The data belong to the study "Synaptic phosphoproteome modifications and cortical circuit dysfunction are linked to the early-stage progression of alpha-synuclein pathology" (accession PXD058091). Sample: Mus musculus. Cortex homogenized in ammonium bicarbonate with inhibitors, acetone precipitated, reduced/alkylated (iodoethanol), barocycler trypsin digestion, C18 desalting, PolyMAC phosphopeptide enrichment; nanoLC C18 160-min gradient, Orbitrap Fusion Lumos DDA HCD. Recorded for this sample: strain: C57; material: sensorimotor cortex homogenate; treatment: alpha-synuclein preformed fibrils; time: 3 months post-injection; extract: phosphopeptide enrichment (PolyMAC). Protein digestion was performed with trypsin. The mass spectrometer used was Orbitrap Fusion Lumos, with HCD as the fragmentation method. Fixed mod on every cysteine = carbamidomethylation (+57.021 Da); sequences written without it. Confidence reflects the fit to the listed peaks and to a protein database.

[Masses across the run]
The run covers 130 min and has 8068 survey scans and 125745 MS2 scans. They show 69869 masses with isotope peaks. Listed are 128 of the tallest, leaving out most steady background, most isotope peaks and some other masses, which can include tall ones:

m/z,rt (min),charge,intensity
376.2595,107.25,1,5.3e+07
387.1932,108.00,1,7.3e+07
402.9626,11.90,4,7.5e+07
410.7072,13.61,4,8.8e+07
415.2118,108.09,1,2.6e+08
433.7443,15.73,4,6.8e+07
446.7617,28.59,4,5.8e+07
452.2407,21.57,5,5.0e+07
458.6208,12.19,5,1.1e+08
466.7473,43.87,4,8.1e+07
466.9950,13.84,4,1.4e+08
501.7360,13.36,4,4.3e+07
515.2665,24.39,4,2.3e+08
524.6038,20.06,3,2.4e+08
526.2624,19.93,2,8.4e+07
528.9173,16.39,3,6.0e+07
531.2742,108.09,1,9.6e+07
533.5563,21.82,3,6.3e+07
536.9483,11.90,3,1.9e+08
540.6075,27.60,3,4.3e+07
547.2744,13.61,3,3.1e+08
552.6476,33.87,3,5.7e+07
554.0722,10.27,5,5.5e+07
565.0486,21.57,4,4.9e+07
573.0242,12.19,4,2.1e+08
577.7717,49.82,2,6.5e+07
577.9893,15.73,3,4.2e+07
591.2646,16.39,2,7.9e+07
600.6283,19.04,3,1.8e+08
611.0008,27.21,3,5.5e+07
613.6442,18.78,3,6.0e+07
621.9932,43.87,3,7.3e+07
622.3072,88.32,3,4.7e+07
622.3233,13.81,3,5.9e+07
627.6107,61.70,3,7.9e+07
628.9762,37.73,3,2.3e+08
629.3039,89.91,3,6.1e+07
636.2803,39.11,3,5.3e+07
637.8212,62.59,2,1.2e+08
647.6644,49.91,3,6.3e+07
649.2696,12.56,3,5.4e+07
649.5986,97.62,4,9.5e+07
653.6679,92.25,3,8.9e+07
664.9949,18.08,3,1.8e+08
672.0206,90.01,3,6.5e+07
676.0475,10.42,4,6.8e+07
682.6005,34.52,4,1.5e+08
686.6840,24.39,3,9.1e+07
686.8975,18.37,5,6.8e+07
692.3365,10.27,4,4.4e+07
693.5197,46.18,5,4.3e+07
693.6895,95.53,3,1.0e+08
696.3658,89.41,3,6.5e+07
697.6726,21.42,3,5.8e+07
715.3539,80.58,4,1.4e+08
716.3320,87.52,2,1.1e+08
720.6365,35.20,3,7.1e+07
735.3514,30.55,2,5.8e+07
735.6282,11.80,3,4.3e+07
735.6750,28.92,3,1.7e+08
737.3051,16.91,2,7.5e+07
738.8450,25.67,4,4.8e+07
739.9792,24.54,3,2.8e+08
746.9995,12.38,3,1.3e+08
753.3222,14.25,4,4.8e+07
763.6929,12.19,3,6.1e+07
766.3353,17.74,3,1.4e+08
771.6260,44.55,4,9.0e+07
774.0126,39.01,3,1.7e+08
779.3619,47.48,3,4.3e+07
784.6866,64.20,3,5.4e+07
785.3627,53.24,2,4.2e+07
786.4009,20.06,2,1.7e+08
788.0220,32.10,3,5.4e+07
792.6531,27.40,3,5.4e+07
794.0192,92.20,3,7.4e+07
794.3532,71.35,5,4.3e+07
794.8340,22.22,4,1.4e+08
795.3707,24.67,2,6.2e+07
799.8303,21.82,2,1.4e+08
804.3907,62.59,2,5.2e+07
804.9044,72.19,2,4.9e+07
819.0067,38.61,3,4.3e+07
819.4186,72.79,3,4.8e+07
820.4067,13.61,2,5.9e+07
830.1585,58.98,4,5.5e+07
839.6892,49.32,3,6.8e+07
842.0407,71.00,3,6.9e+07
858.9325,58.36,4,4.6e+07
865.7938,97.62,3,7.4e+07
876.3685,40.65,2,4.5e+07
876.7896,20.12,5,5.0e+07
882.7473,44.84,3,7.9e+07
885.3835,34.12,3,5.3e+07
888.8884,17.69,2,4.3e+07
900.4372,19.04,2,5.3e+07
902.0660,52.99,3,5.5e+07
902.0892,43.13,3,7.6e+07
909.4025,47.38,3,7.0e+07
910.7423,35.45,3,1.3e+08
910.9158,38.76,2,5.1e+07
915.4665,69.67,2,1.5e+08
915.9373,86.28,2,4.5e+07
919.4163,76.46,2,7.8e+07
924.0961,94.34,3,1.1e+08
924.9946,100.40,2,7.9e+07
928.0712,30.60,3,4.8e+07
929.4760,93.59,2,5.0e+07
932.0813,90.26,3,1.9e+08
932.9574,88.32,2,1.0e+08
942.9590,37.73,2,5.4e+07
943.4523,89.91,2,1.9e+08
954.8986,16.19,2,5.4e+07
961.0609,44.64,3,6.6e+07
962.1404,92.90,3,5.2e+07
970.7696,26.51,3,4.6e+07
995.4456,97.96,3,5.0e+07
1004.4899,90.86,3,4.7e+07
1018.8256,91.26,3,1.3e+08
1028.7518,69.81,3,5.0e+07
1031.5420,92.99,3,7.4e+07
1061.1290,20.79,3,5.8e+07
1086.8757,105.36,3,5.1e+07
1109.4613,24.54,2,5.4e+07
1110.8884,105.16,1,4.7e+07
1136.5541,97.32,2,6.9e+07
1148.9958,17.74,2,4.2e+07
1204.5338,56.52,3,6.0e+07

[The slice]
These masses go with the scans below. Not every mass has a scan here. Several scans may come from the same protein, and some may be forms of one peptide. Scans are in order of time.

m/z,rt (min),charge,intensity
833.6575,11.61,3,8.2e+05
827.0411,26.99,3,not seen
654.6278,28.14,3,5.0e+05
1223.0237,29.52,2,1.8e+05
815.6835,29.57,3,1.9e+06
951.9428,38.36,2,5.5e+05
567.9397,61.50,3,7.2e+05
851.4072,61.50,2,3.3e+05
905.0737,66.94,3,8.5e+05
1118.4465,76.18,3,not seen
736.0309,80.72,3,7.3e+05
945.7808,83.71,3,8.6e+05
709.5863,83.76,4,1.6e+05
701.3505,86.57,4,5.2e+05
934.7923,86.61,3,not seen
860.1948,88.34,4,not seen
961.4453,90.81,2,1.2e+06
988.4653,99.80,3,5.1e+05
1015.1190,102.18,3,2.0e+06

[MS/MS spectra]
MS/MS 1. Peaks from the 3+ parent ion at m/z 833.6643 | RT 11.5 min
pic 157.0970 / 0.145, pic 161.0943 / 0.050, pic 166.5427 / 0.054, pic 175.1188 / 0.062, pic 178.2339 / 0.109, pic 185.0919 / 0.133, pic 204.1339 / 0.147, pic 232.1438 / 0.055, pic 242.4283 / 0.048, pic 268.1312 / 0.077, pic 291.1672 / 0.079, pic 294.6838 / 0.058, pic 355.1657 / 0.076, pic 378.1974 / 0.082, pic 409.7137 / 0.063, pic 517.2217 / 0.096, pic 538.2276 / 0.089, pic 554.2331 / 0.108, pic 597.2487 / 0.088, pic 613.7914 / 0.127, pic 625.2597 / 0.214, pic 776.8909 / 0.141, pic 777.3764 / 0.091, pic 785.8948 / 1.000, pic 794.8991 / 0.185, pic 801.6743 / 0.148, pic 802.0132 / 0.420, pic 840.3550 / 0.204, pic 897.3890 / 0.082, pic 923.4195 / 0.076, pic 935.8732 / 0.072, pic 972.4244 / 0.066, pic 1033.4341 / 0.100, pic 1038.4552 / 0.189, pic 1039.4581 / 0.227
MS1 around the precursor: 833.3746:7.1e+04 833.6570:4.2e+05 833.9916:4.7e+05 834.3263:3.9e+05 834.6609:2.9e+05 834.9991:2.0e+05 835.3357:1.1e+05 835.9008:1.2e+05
Peaks accounted for:
y2+ +GK	204.13
y3+ +S	291.17
y4+ +S	378.20
y5+ +C	538.23
y8+ +SQS	840.36
y10+ +PT	1038.46
b2+ +SP	185.09
b6+	625.26
y11-H3PO4++	554.23
b3-H2O+	268.13
b4-H2O+	355.17
a2+	157.10
y10+ isotope	1039.46
Possible peptides:
1. SPTSDHVNGHCTS[Phospho]PTSQSCSSGK as its M+1 isotope [60%]
2. SPTS[Phospho]DHVNGHCTSPTSQSCSSGK as its M+1 isotope [10%]
3. SPT[Phospho]SDHVNGHCTSPTSQSCSSGK as its M+1 isotope [10%]
4. SPTSDHVNGHCT[Phospho]SPTSQSCSSGK as its M+1 isotope [5%]
From: Syntaxin-binding protein 5-like (Stxbp5l, Q5DQR4)

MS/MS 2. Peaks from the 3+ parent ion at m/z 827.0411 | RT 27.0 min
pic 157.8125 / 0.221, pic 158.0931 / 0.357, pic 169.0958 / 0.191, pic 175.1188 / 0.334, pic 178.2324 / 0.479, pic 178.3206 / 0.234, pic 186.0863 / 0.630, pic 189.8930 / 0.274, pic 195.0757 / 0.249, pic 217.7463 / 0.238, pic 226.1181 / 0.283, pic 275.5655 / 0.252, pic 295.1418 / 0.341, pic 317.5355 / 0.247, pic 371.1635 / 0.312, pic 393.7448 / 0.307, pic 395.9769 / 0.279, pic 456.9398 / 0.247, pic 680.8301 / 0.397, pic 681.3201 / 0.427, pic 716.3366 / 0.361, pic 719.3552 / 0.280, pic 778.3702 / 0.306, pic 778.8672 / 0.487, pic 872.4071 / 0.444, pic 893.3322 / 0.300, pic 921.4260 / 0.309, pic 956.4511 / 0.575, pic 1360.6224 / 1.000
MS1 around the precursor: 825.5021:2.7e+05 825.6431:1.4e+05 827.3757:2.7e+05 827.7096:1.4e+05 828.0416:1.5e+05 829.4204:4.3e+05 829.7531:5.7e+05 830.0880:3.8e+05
Peaks accounted for:
y1+ +R	175.12
y12+	1360.62
y13++ +A	716.34
y16++ +PQS	872.41
b2+ +NA	186.09
b4+ +GQ	371.16
y18-H3PO4++	956.45
a2+	158.09
internal AP	169.10
internal PQ	226.12
Possible peptides:
1. NAGQVVS[Phospho]PQSAPACAENKNDVSR [90%]
From: Sodium-driven chloride bicarbonate exchanger (Slc4a10, Q5DTL9)

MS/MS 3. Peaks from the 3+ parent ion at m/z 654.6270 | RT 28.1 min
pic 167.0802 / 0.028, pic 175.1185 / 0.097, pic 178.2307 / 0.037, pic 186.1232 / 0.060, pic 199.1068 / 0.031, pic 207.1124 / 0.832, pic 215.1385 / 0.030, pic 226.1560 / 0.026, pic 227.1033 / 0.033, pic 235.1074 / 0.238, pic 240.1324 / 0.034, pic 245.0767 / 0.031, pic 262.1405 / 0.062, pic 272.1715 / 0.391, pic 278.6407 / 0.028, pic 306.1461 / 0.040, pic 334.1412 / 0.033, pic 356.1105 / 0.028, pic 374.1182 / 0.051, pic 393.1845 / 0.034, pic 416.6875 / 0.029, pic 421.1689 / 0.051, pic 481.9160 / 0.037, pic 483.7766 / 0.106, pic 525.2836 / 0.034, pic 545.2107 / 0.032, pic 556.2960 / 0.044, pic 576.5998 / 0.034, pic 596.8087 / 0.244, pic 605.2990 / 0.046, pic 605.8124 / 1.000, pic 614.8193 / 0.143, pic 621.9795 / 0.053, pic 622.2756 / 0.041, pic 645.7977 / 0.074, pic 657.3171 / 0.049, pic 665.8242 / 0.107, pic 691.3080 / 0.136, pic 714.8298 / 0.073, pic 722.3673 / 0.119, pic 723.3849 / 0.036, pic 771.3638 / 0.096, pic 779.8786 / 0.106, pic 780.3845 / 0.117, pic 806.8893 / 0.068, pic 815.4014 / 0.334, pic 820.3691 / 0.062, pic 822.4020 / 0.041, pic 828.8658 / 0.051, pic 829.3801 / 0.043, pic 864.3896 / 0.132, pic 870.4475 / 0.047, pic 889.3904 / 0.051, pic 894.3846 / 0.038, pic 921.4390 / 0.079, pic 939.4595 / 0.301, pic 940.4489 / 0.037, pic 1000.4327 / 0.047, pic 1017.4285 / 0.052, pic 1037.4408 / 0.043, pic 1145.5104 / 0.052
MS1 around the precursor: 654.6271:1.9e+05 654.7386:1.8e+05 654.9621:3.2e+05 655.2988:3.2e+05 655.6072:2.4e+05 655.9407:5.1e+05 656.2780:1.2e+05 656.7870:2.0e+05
Peaks accounted for:
y2+ +DK	262.14
y3+ +M	393.18
y6+ +PNS	691.31
y13++	771.36
y14++ +D	828.87
y15++ +A	864.39
y15+++	576.60
b2+ +SF	235.11
b3+ +A	306.15
b4+ +D	421.17
y9-H3PO4+	1017.43
y10-H3PO4+	1145.51
y12-H3PO4++	665.82
y13-H3PO4++	722.37
y14-H3PO4++	779.88
y14-NH3++	820.37
y15-H3PO4++	815.40
a2+	207.11
precursor-H3PO4+++	621.98
internal FAD	334.14
y14-H3PO4++ isotope	780.38
Possible peptides:
1. SFADIGKKQS[Phospho]EPNSMDK [99%]
From: Sodium-driven chloride bicarbonate exchanger (Slc4a10, Q5DTL9)

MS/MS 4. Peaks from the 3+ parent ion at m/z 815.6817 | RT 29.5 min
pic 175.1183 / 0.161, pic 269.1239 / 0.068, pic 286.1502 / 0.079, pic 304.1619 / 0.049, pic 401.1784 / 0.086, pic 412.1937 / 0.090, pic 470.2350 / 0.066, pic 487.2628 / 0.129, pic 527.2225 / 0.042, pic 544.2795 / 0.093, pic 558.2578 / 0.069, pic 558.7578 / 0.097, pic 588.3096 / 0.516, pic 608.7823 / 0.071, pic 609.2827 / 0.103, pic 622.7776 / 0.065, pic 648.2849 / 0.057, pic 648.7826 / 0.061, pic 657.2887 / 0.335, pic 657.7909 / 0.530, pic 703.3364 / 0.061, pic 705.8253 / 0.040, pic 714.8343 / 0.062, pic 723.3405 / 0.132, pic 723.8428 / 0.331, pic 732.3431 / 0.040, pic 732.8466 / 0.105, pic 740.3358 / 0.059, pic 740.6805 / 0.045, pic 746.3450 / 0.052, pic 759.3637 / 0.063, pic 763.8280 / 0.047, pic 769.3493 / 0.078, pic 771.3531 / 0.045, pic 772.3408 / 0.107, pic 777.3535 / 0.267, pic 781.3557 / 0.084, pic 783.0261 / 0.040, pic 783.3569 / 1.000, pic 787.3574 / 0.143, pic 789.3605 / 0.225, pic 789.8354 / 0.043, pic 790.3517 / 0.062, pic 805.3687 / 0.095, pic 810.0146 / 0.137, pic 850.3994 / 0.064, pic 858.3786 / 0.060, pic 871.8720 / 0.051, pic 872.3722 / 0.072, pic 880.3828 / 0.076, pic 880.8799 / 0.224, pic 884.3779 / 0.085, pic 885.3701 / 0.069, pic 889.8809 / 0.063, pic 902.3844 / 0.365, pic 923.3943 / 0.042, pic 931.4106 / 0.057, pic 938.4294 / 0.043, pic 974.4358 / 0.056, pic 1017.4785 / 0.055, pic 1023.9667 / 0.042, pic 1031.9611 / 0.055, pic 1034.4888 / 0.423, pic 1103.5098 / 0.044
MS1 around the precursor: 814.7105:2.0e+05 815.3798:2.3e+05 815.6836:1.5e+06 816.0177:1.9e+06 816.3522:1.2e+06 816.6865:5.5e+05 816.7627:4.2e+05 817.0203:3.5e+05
Peaks accounted for:
y1+ +R	175.12
y4+ +PSQ	487.26
y5+ +T	588.31
y6+ +D	703.34
y7+ +F	850.40
y9+ +PS	1034.49
b2+ +ER	286.15
b3+ +D	401.18
b7+	787.36
b8+ +D	902.38
b10++ +GR	558.26
b11++ +E	622.78
y4-NH3+	470.24
y10-H3PO4+	1103.51
y13-H3PO4++	723.34
b2-NH3+	269.12
b5-H2O+	527.22
b7-H2O+	769.35
b8-H2O+	884.38
b12-H3PO4++	657.29
b16-H3PO4++	880.38
a7+	759.36
precursor-H3PO4+++	783.03
b12-H3PO4++ isotope	657.79
Possible peptides:
1. ERDSGLEDGRES[Phospho]PSFDTPSQR [99%]
From: Sodium-driven chloride bicarbonate exchanger (Slc4a10, Q5DTL9)

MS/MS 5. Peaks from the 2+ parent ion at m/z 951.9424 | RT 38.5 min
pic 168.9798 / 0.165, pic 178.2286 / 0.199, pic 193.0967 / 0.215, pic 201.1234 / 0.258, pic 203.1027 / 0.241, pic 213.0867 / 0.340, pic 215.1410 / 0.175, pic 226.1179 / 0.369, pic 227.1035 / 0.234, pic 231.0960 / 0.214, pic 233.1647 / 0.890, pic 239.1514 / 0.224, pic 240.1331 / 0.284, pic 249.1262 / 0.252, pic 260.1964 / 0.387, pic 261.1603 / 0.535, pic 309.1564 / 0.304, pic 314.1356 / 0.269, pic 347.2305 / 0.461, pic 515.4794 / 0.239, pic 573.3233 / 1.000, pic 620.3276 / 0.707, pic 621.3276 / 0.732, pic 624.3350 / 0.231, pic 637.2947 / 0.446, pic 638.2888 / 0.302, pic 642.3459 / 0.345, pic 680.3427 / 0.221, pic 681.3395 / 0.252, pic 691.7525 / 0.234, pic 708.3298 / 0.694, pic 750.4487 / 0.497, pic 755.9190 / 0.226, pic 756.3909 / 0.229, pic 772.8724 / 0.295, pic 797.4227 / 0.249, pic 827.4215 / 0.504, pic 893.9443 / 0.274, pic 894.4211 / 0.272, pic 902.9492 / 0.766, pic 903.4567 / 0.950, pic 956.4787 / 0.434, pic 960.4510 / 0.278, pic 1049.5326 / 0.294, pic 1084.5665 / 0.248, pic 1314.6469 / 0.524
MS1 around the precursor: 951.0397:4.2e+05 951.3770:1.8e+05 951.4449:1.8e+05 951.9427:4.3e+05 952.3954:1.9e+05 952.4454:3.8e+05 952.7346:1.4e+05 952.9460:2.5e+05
Peaks accounted for:
y2+ +LK	260.20
y3+ +S	347.23
y5+ +PE	573.32
b2+ +LF	261.16
b9+	1049.53
y6-H3PO4+	642.35
y7-H3PO4+	756.39
y8-H3PO4+	827.42
y9-H3PO4+	956.48
y10-H3PO4+	1084.57
y12-H3PO4+	1314.65
y14-H3PO4++	772.87
b8-H2O+	960.45
a2+	233.16
precursor-H3PO4++	902.95
internal SL	201.12
internal TE-CO	203.10
internal TE-H2O	213.09
internal PE	227.10
internal TE	231.10
internal FT	249.13
internal PES	314.14
precursor-H3PO4++ isotope	903.46
Possible peptides:
1. LFTETEKEANS[Phospho]PESLK [99%]
From: Synaptotagmin-4 (Syt4, P40749)

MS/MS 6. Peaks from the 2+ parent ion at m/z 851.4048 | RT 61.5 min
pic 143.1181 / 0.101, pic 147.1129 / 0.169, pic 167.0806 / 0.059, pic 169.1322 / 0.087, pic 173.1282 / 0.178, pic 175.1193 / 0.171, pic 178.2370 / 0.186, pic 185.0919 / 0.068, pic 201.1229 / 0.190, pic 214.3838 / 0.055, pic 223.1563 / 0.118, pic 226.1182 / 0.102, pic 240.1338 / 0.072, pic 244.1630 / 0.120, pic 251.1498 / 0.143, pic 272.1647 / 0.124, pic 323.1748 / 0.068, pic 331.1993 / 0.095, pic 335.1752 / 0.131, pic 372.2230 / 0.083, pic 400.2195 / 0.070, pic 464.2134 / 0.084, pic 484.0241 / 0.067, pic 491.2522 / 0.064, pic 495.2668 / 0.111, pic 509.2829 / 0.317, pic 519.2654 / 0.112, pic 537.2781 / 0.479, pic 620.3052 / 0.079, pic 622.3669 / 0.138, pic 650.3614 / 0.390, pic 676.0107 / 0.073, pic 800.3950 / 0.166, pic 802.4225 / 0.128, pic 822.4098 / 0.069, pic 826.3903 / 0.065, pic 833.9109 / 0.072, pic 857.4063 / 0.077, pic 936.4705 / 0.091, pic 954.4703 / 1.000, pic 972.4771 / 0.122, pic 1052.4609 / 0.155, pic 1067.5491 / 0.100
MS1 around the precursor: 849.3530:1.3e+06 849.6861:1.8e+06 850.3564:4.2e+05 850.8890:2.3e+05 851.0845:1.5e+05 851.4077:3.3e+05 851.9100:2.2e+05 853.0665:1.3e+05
Peaks accounted for:
y1+ +K	147.11
y3+ +GM	335.18
y4+ +E	464.21
b2+ +SL	201.12
b4+ +AQ	400.22
b5+ +H	537.28
b6+ +I	650.36
y8-H3PO4+	800.40
y10-H3PO4+	954.47
y11-H3PO4+	1067.55
b5-H2O+	519.27
a2+	173.13
a3+	244.16
a4+	372.22
a5+	509.28
a6+	622.37
precursor-H3PO4++	802.42
internal HI-CO	223.16
internal HI	251.15
Possible peptides:
1. SLAQHIPGPGS[Phospho]IEGMK [99%]
From: Syntaxin-binding protein 5-like (Stxbp5l, Q5DQR4)

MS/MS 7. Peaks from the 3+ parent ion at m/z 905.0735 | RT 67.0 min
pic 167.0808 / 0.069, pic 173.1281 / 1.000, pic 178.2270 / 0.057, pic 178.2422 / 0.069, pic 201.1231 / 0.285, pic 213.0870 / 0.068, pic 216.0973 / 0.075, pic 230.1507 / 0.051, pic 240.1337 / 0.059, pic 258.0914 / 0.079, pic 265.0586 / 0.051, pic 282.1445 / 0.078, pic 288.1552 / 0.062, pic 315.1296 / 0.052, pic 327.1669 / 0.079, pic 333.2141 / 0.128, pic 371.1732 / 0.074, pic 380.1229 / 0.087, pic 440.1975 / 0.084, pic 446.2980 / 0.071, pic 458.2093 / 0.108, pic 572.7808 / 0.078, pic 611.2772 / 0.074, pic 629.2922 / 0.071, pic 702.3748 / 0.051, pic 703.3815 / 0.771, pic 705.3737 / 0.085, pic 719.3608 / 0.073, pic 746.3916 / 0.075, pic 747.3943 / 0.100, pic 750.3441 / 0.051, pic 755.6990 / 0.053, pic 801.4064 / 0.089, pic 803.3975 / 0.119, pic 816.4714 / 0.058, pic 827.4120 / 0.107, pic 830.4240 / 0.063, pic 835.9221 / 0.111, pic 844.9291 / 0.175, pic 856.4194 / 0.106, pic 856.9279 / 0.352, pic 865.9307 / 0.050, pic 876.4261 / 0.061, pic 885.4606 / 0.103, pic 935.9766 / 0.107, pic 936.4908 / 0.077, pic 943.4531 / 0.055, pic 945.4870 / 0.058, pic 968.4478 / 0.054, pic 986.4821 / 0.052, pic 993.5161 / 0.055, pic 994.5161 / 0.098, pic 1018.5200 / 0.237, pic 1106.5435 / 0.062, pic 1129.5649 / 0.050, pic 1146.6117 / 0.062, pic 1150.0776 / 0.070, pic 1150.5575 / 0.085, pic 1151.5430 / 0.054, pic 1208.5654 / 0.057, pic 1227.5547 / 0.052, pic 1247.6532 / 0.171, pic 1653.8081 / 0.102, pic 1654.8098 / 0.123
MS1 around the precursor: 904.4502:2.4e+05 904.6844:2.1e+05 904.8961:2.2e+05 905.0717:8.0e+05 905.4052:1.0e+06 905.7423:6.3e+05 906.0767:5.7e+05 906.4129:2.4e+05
Peaks accounted for:
y3+ +SVK	333.21
y4+ +L	446.30
y6+ +PC	703.38
y7+ +I	816.47
y9+ +DS	1018.52
y10+ +K	1146.61
y11+ +T	1247.65
y13++ +GV	702.37
y17++	943.45
b2+ +SL	201.12
b3+ +S	288.16
y15-H3PO4++	801.41
y16-H3PO4++	844.93
b4-H2O+	327.17
b7-H3PO4+	629.29
a2+	173.13
internal TN	216.10
internal TK	230.15
internal PC	258.09
internal IPC	371.17
internal SIPC	458.21
Possible peptides:
1. SLSGS[Phospho]TNTVSS[Phospho]EGVTKDSIPCLSVK [30%]
2. SLSGST[Phospho]NTVSS[Phospho]EGVTKDSIPCLSVK [25%]
3. SLSGSTNT[Phospho]VSS[Phospho]EGVTKDSIPCLSVK [10%]
4. SLSGS[Phospho]TNTVS[Phospho]SEGVTKDSIPCLSVK [10%]
From: Syntaxin-binding protein 5-like (Stxbp5l, Q5DQR4), if the peptide is right

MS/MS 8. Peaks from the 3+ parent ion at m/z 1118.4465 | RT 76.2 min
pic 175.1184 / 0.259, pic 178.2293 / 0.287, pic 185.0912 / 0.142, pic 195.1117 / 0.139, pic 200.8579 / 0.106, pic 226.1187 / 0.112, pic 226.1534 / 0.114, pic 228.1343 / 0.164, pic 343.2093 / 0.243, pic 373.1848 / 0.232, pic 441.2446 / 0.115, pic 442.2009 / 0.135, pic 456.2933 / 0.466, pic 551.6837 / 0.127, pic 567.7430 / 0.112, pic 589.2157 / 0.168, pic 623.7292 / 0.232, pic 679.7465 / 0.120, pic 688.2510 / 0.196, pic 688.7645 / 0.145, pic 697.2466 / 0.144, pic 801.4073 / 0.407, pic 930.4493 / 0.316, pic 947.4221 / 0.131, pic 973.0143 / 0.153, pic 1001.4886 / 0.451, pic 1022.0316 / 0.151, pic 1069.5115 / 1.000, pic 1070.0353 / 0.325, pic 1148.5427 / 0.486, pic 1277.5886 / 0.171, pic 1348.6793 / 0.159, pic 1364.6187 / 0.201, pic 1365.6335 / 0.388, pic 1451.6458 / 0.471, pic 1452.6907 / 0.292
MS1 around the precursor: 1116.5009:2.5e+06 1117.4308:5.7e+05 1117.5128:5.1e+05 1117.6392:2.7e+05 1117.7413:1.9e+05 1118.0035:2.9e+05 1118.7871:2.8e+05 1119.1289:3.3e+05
Peaks accounted for:
y1+ +R	175.12
y3+ +AP	343.21
y4+ +I	456.29
y7+ +TED	801.41
y8+ +E	930.45
y9+ +A	1001.49
y10+ +F	1148.54
y11+ +E	1277.59
y12+ +S	1364.62
y13+ +S	1451.65
b3+ +RTD	373.18
b4-H3PO4+	442.20
b10-H3PO4++	589.22
b12-H3PO4++	697.25
Possible peptides:
1. RTDS[Phospho]THS[Phospho]SNESEYTFSSEFAETEDIAPR [20%]
2. RTDS[Phospho]THSS[Phospho]NESEYTFSSEFAETEDIAPR [20%]
3. RTDSTHS[Phospho]S[Phospho]NESEYTFSSEFAETEDIAPR [15%]
4. RTDS[Phospho]T[Phospho]HSSNESEYTFSSEFAETEDIAPR [10%]
From: Unconventional myosin-Va (Myo5a, Q99104), if the peptide is right

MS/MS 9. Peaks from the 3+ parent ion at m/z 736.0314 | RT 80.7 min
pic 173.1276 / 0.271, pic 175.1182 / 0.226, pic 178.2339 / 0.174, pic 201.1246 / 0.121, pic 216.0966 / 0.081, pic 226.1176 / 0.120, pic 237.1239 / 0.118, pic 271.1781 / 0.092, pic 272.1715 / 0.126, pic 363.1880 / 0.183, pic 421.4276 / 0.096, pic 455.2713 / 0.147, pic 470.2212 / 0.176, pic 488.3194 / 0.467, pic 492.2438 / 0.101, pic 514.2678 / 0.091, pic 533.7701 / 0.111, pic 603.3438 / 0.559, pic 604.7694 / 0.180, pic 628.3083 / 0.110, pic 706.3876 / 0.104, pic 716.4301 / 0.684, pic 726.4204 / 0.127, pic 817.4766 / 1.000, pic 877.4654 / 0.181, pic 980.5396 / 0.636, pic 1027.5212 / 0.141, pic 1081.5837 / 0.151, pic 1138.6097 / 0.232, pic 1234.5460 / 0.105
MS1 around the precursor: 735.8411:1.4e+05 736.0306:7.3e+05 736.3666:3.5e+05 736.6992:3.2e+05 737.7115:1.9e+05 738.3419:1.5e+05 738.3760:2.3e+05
Peaks accounted for:
y1+ +R	175.12
y4+ +SIL	488.32
y5+ +D	603.34
y6+ +L	716.43
y7+ +T	817.48
y8+ +Y	980.54
y9+ +T	1081.58
y10+ +G	1138.61
b8++	470.22
y2-NH3+	271.18
b4-H3PO4+	455.27
b7-H3PO4+	726.42
b10-H3PO4+	1027.52
b10-H3PO4++	514.27
b11-H2O++	604.77
internal SI-CO	173.13
internal SI	201.12
Possible peptides:
1. KRTS[Phospho]SIADEGTYTLDSILR [45%]
2. KRTSS[Phospho]IADEGTYTLDSILR [30%]
3. KRT[Phospho]SSIADEGTYTLDSILR [20%]
From: Unconventional myosin-Va (Myo5a, Q99104)

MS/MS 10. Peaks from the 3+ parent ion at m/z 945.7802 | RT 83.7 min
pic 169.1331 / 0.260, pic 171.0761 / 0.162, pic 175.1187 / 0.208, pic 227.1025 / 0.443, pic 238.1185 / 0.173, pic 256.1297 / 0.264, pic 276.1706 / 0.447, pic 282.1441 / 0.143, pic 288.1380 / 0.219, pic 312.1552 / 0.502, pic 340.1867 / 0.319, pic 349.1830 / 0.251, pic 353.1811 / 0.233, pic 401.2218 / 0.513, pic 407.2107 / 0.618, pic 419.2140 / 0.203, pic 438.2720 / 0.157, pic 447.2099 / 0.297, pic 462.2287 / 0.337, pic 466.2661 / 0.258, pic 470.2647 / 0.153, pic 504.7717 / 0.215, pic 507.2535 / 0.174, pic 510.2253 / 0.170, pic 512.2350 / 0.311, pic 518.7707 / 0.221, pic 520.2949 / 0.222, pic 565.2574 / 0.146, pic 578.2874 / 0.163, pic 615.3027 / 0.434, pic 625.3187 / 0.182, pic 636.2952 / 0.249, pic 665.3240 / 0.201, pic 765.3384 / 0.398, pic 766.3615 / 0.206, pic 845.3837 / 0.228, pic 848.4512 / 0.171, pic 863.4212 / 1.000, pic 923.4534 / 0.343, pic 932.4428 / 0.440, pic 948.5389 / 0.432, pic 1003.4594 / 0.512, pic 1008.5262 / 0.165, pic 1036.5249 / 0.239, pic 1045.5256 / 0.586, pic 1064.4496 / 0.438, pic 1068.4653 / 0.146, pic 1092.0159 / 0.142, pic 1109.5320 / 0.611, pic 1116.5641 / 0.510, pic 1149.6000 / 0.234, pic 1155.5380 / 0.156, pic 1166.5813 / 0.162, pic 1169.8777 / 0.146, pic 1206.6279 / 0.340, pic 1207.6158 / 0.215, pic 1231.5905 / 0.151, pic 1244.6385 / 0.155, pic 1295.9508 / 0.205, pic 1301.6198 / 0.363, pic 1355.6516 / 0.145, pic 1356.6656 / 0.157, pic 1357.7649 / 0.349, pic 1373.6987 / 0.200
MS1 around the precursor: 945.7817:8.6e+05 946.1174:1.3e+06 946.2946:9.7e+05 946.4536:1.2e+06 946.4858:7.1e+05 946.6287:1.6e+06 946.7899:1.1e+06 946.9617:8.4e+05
Peaks accounted for:
y1+ +R	175.12
y5+	507.25
y6+ +A	578.29
y7+ +S	665.32
y8+ +T	766.36
y9+ +P	863.42
b2+ +FK	276.17
b3+ +M	407.21
b4+ +L	520.29
b10++	625.32
y10-H3PO4+	932.44
y11-H3PO4+	1045.53
y12-H3PO4+	1116.56
y14-H3PO4+	1373.70
y21-H3PO4++	1109.53
y23-H3PO4++	1231.59
b21-H3PO4++	1166.58
internal LPE	340.19
Possible peptides:
1. FKMLPELFQDDEKAIS[Phospho]PTSATSSGR [99%]
From: Unconventional myosin-Va (Myo5a, Q99104)

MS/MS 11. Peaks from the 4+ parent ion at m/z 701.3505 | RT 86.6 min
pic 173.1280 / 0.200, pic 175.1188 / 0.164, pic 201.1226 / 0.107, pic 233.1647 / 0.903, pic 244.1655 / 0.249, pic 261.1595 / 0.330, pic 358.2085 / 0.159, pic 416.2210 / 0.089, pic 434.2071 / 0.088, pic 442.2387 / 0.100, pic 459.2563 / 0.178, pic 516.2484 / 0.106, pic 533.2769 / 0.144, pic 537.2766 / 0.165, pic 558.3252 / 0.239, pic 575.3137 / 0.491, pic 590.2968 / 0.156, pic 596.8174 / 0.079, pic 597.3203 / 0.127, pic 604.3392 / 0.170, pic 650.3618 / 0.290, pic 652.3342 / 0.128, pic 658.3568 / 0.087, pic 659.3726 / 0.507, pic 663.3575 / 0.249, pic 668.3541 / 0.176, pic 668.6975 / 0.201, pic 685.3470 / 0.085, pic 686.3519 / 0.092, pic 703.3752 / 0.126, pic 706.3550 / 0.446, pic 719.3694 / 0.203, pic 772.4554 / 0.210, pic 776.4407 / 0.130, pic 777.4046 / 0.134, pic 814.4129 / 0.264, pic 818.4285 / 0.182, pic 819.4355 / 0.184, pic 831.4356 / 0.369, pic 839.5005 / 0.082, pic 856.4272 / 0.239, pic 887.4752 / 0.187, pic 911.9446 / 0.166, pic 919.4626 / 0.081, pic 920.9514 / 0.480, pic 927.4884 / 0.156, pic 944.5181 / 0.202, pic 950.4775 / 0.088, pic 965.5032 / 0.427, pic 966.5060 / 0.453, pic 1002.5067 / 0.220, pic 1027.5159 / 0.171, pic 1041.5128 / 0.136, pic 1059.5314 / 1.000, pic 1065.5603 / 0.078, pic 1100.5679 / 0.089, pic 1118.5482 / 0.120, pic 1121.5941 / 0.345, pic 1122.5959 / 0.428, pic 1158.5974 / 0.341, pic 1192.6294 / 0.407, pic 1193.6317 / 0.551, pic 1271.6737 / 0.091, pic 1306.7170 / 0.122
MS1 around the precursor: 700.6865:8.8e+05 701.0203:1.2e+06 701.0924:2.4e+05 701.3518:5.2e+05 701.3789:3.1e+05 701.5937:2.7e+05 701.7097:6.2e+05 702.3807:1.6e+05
Peaks accounted for:
y1+ +R	175.12
y5+	575.31
y6+ +M	706.36
y9+ +GGV	919.46
y12+ +GAA	1118.55
y13+++ +K	416.22
b2+ +SL	201.12
b5+ +AQH	537.28
b6+ +I	650.36
y20-H3PO4++	950.48
b9-H2O++	442.24
a2+	173.13
a3+	244.17
Possible peptides:
1. SLAQHIPGPGS[Phospho]IEGMKGAAGGVMGELTR as its M+1 isotope [90%]
From: Syntaxin-binding protein 5-like (Stxbp5l, Q5DQR4)

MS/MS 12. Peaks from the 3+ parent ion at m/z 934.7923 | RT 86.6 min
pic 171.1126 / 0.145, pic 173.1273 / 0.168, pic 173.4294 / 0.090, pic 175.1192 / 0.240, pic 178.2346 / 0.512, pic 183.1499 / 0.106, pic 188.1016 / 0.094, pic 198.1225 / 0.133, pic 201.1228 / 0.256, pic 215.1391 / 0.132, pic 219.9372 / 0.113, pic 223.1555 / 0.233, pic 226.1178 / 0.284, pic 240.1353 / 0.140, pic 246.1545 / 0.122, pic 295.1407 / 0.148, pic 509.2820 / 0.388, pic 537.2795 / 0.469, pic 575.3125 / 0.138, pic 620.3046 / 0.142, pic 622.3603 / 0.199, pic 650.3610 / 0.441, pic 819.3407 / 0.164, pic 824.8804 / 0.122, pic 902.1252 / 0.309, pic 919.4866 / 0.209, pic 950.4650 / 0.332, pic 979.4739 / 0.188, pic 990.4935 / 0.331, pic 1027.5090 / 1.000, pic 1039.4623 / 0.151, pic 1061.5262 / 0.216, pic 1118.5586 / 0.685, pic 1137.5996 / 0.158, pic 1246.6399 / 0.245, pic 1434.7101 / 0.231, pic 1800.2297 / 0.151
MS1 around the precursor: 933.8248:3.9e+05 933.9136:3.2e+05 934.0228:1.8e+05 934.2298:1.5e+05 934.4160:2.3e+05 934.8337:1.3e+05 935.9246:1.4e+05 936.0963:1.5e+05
Peaks accounted for:
y1+ +R	175.12
y5+	575.31
y10+	990.49
y11+ +A	1061.53
y12+ +G	1118.56
y13+ +K	1246.64
y15+ +GM	1434.71
b2+ +SL	201.12
b5+ +AQH	537.28
b6+ +I	650.36
y20-H3PO4++	950.47
y22-H3PO4++	1027.51
a2+	173.13
a5+	509.28
a6+	622.36
internal LT	215.14
Possible peptides:
1. SLAQHIPGPGS[Phospho]IEGMKGAAGGVMGELTR as its M+1 isotope [90%]
From: Syntaxin-binding protein 5-like (Stxbp5l, Q5DQR4)

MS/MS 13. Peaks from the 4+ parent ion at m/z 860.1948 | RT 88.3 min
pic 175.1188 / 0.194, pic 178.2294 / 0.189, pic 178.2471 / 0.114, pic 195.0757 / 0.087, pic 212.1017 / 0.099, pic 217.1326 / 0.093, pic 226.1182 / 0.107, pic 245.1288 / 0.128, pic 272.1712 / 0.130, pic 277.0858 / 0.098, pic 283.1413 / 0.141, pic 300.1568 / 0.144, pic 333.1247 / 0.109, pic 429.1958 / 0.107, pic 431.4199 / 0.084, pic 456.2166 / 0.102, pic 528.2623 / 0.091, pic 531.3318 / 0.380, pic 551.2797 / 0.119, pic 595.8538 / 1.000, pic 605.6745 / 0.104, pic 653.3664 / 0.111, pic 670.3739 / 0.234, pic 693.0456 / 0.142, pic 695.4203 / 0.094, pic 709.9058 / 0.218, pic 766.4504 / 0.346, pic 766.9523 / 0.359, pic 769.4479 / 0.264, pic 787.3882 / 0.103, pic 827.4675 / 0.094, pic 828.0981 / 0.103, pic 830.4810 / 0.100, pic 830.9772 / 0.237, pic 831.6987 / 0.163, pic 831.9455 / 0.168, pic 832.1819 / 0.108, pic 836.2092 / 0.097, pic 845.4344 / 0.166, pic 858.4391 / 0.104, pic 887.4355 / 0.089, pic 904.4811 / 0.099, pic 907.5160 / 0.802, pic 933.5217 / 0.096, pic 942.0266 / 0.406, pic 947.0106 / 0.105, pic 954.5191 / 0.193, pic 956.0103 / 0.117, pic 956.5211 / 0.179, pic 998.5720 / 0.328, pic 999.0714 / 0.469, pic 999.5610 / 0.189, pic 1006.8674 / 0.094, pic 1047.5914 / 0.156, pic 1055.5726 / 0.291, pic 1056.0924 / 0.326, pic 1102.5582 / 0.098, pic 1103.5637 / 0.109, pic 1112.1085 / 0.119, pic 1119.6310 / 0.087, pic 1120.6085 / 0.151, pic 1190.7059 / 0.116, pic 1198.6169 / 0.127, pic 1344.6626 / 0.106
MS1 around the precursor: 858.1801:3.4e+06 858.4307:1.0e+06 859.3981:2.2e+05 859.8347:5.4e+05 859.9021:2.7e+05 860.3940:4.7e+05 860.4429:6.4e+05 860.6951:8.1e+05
Peaks accounted for:
y1+ +R	175.12
y2+ +P	272.17
y6+	695.42
y9++ +PIR	531.33
y10+ +E	1190.71
y10++	595.85
y11++ +D	653.37
y12++ +I	709.91
y13++ +I	766.45
y14++ +Q	830.48
y16++ +PG	907.52
b6+	670.37
b7+ +V	769.45
b9+ +GQ	954.52
b10++ +M[Oxidation]	551.28
y17-H3PO4++	942.03
y18-H3PO4++	998.57
internal M[Oxidation]E	277.09
internal PGQ	283.14
internal IGE	300.16
internal GQM[Oxidation]	333.12
internal GELE	429.20
y13++ isotope	766.95
y18-H3PO4++ isotope	999.07
Possible peptides:
1. KIGELEVGQM[Oxidation]ENIS[Phospho]PGQIIDEPIRPVNIPR [99%]
From: Unconventional myosin-Va (Myo5a, Q99104)

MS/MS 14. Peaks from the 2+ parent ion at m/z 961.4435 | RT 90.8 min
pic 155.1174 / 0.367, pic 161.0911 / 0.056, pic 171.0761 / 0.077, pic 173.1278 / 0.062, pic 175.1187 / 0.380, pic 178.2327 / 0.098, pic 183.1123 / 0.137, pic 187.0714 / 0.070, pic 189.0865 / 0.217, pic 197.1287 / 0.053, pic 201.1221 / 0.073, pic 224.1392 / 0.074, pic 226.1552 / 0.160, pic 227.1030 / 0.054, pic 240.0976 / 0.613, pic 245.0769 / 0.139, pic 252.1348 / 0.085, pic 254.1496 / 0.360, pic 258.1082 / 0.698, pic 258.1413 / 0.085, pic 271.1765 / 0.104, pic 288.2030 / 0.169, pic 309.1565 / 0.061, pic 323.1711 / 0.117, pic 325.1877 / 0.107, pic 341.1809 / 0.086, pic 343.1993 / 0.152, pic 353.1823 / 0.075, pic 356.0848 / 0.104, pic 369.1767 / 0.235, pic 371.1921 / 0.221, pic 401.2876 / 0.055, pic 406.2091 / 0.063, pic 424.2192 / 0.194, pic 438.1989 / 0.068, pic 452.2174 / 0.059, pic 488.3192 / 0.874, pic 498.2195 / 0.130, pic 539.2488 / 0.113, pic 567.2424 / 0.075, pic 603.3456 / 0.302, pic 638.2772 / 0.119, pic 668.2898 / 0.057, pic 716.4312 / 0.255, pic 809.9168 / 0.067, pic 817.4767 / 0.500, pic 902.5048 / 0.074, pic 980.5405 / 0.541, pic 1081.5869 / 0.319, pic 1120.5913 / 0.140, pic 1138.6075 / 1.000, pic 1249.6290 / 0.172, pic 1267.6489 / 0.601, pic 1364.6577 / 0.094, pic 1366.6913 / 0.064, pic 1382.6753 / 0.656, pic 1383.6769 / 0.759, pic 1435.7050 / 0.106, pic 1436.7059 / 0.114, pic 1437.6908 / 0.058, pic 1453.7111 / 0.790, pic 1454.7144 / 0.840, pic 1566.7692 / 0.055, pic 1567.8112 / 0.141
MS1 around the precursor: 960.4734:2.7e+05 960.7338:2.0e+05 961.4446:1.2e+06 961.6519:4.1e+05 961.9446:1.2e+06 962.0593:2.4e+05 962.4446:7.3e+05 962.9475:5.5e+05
Peaks accounted for:
y1+ +R	175.12
y2+ +L	288.20
y3+ +I	401.29
y4+ +S	488.32
y5+ +D	603.35
y6+ +L	716.43
y7+ +T	817.48
y8+ +Y	980.54
y9+ +T	1081.59
y10+ +G	1138.61
y11+ +E	1267.65
y12+ +D	1382.68
y13+ +A	1453.71
b2+ +TS	189.09
b3+ +S[Phospho]	356.08
y2-NH3+	271.18
y10-H2O+	1120.59
y12-H2O+	1364.66
y13-H2O+	1435.71
b2-H2O+	171.08
b3-H3PO4+	258.11
b4-H3PO4+	371.19
a2+	161.09
internal SI-CO	173.13
internal SI-H2O	183.11
internal AD	187.07
internal SI	201.12
internal DE	245.08
y12+ isotope	1383.68
y13-H2O+ isotope	1436.71
y13+ isotope	1454.71
Possible peptides:
1. TSS[Phospho]IADEGTYTLDSILR [85%]
2. TS[Phospho]SIADEGTYTLDSILR [15%]
From: Unconventional myosin-Va (Myo5a, Q99104)

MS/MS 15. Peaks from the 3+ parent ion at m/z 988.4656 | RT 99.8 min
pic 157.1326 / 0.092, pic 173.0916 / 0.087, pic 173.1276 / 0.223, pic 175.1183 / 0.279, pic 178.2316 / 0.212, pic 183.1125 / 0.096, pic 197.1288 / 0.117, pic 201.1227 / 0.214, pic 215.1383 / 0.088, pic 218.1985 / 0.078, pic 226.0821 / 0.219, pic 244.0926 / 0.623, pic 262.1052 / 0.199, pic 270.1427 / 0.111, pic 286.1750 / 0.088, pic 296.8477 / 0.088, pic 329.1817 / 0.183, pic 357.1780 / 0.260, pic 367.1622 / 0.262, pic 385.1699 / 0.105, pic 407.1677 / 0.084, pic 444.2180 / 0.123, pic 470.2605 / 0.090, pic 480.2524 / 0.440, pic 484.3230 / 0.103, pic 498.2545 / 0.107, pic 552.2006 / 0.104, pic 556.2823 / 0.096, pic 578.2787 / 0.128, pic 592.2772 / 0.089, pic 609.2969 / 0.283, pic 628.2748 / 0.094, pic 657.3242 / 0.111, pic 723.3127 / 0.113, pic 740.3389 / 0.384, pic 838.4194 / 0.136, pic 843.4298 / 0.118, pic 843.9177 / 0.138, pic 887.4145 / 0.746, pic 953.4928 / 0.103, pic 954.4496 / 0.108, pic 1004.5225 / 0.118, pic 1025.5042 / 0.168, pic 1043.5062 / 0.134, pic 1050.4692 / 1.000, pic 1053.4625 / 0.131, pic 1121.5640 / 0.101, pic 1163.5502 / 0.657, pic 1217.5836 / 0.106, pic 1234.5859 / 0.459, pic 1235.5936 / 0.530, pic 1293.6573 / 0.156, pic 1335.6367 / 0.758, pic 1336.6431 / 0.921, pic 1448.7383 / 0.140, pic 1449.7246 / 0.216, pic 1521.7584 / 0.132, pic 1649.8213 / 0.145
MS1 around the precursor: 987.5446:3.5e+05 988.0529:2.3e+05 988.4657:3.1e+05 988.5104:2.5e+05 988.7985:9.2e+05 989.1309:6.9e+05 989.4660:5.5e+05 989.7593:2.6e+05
Peaks accounted for:
y1+ +R	175.12
y4+ +SFA	480.25
y5+ +E	609.30
y6+ +M	740.34
y7+ +F	887.41
y8+ +Y	1050.47
y9+ +L	1163.55
y10+ +A	1234.59
y11+ +T	1335.64
y12+ +I	1448.74
b3+ +SSS	262.11
y5-NH3+	592.28
y6-NH3+	723.31
b3-H2O+	244.09
b4-H2O+	357.18
b12-H3PO4+	1217.58
internal TA	173.09
internal SI-CO	173.13
internal SI-H2O	183.11
internal IT-H2O	197.13
internal SI	201.12
internal IT	215.14
internal AIT	286.18
internal KEA	329.18
y10+ isotope	1235.59
y11+ isotope	1336.64
Possible peptides:
1. SSSISS[Phospho]IDKDSKEAITALYFMESFAR [35%]
2. SSSISSIDKDS[Phospho]KEAITALYFMESFAR [30%]
3. SSSIS[Phospho]SIDKDSKEAITALYFMESFAR [15%]
4. S[Phospho]SSISSIDKDSKEAITALYFMESFAR [5%]
From: Syntaxin-binding protein 5-like (Stxbp5l, Q5DQR4), if the peptide is right

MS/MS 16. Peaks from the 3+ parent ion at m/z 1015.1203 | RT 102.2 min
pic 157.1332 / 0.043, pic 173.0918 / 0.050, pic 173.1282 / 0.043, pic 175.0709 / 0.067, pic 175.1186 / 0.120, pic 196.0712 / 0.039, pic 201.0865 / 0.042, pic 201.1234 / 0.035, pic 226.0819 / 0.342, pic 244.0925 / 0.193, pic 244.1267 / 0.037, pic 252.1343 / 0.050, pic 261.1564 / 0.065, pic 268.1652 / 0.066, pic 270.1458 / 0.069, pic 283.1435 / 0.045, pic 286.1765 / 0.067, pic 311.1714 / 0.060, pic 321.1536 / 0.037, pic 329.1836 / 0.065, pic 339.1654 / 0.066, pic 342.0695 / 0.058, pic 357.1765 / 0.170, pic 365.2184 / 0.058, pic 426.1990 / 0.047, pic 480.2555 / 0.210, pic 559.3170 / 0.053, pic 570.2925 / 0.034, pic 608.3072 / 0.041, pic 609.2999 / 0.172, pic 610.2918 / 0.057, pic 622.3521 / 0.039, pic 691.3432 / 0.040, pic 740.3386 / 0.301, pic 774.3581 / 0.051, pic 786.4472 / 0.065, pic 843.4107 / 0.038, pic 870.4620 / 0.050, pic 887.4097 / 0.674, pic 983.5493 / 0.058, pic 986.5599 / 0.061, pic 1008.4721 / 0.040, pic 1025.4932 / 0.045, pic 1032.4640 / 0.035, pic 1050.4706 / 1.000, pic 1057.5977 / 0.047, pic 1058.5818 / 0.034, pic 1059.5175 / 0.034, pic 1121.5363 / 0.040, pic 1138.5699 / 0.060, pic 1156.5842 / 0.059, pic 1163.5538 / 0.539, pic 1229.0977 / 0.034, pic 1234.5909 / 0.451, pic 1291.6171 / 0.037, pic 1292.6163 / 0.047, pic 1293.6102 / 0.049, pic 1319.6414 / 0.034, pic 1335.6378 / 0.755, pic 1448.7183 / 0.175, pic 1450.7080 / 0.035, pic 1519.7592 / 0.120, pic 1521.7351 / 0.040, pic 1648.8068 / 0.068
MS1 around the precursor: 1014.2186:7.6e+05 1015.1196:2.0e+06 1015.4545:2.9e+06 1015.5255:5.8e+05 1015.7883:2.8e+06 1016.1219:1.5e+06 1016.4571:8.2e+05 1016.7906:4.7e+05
Peaks accounted for:
y1+ +R	175.12
y4+ +SFA	480.26
y5+ +E	609.30
y6+ +M	740.34
y7+ +F	887.41
y8+ +Y	1050.47
y9+ +L	1163.55
y10+ +A	1234.59
y11+ +T	1335.64
y12+ +I	1448.72
y13+ +A	1519.76
y14+ +E	1648.81
b2+ +SS	175.07
b3+ +S[Phospho]	342.07
y8-H2O+	1032.46
b3-H3PO4+	244.09
b4-H3PO4+	357.18
internal TA	173.09
internal EA	201.09
internal DK	244.13
internal AIT-H2O	268.17
internal AIT	286.18
internal KEA-H2O	311.17
internal KEA	329.18
Possible peptides:
1. SSS[Phospho]ISSIDKDS[Phospho]KEAITALYFMESFAR [30%]
2. SSS[Phospho]ISS[Phospho]IDKDSKEAITALYFMESFAR [30%]
3. SSS[Phospho]IS[Phospho]SIDKDSKEAITALYFMESFAR [20%]
From: Syntaxin-binding protein 5-like (Stxbp5l, Q5DQR4), if the peptide is right
Likely co-fragmented peptide: TVPPAVTGVTFLSGGQSEEEASINLNAINK (3+), giving b2+ 201.12, y2+ 261.16, y5+ 559.32, y7+ 786.45, y9+ 986.56, y10+ 1057.60

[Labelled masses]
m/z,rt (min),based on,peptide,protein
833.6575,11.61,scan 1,SPTSDHVNGHCTS[Phospho]PTSQSCSSGK as its M+1 isotope (site uncertain),Stxbp5l
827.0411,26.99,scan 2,NAGQVVS[Phospho]PQSAPACAENKNDVSR,Slc4a10
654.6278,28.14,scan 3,SFADIGKKQS[Phospho]EPNSMDK,Slc4a10
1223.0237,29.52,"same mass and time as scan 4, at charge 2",ERDSGLEDGRES[Phospho]PSFDTPSQR,Slc4a10
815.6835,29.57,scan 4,ERDSGLEDGRES[Phospho]PSFDTPSQR,Slc4a10
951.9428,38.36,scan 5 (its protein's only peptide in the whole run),LFTETEKEANS[Phospho]PESLK,Syt4 (rests on one peptide)
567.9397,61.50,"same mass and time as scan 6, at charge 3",SLAQHIPGPGS[Phospho]IEGMK,Stxbp5l
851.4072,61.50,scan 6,SLAQHIPGPGS[Phospho]IEGMK,Stxbp5l
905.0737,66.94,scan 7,SLSGS[Phospho]TNTVSS[Phospho]EGVTKDSIPCLSVK (only a guess),"Stxbp5l, if the peptide is right"
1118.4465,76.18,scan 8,RTDS[Phospho]THS[Phospho]SNESEYTFSSEFAETEDIAPR (only a guess),"Myo5a, if the peptide is right"
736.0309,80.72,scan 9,KRTS[Phospho]SIADEGTYTLDSILR (site uncertain),Myo5a
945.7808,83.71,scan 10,FKMLPELFQDDEKAIS[Phospho]PTSATSSGR,Myo5a
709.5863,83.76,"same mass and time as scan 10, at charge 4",FKMLPELFQDDEKAIS[Phospho]PTSATSSGR,Myo5a
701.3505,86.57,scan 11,SLAQHIPGPGS[Phospho]IEGMKGAAGGVMGELTR as its M+1 isotope,Stxbp5l
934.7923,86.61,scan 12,SLAQHIPGPGS[Phospho]IEGMKGAAGGVMGELTR as its M+1 isotope,Stxbp5l
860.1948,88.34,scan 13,KIGELEVGQM[Oxidation]ENIS[Phospho]PGQIIDEPIRPVNIPR,Myo5a
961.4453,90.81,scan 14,TSS[Phospho]IADEGTYTLDSILR (site uncertain),Myo5a
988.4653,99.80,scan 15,SSSISS[Phospho]IDKDSKEAITALYFMESFAR (only a guess),"Stxbp5l, if the peptide is right"
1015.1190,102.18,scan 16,SSS[Phospho]ISSIDKDS[Phospho]KEAITALYFMESFAR (only a guess),"Stxbp5l, if the peptide is right"

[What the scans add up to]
- Scans 1, 6, 11 and 12: 3 peptides of Syntaxin-binding protein 5-like (Stxbp5l, Q5DQR4). These scans cover residues 745-767 and 1110-1137 of its 1185 residues. Scans 7, 15 and 16 may belong here too.
- Scans 2, 3 and 4: 3 peptides of Sodium-driven chloride bicarbonate exchanger (Slc4a10, Q5DTL9). These scans cover residues 78-98 and 238-277 of its 1118 residues.
- Scans 9, 10, 13 and 14: 4 peptides of Unconventional myosin-Va (Myo5a, Q99104). These scans cover residues 585-609, 1437-1466 and 1646-1664 of its 1853 residues. Scan 8 may belong here too.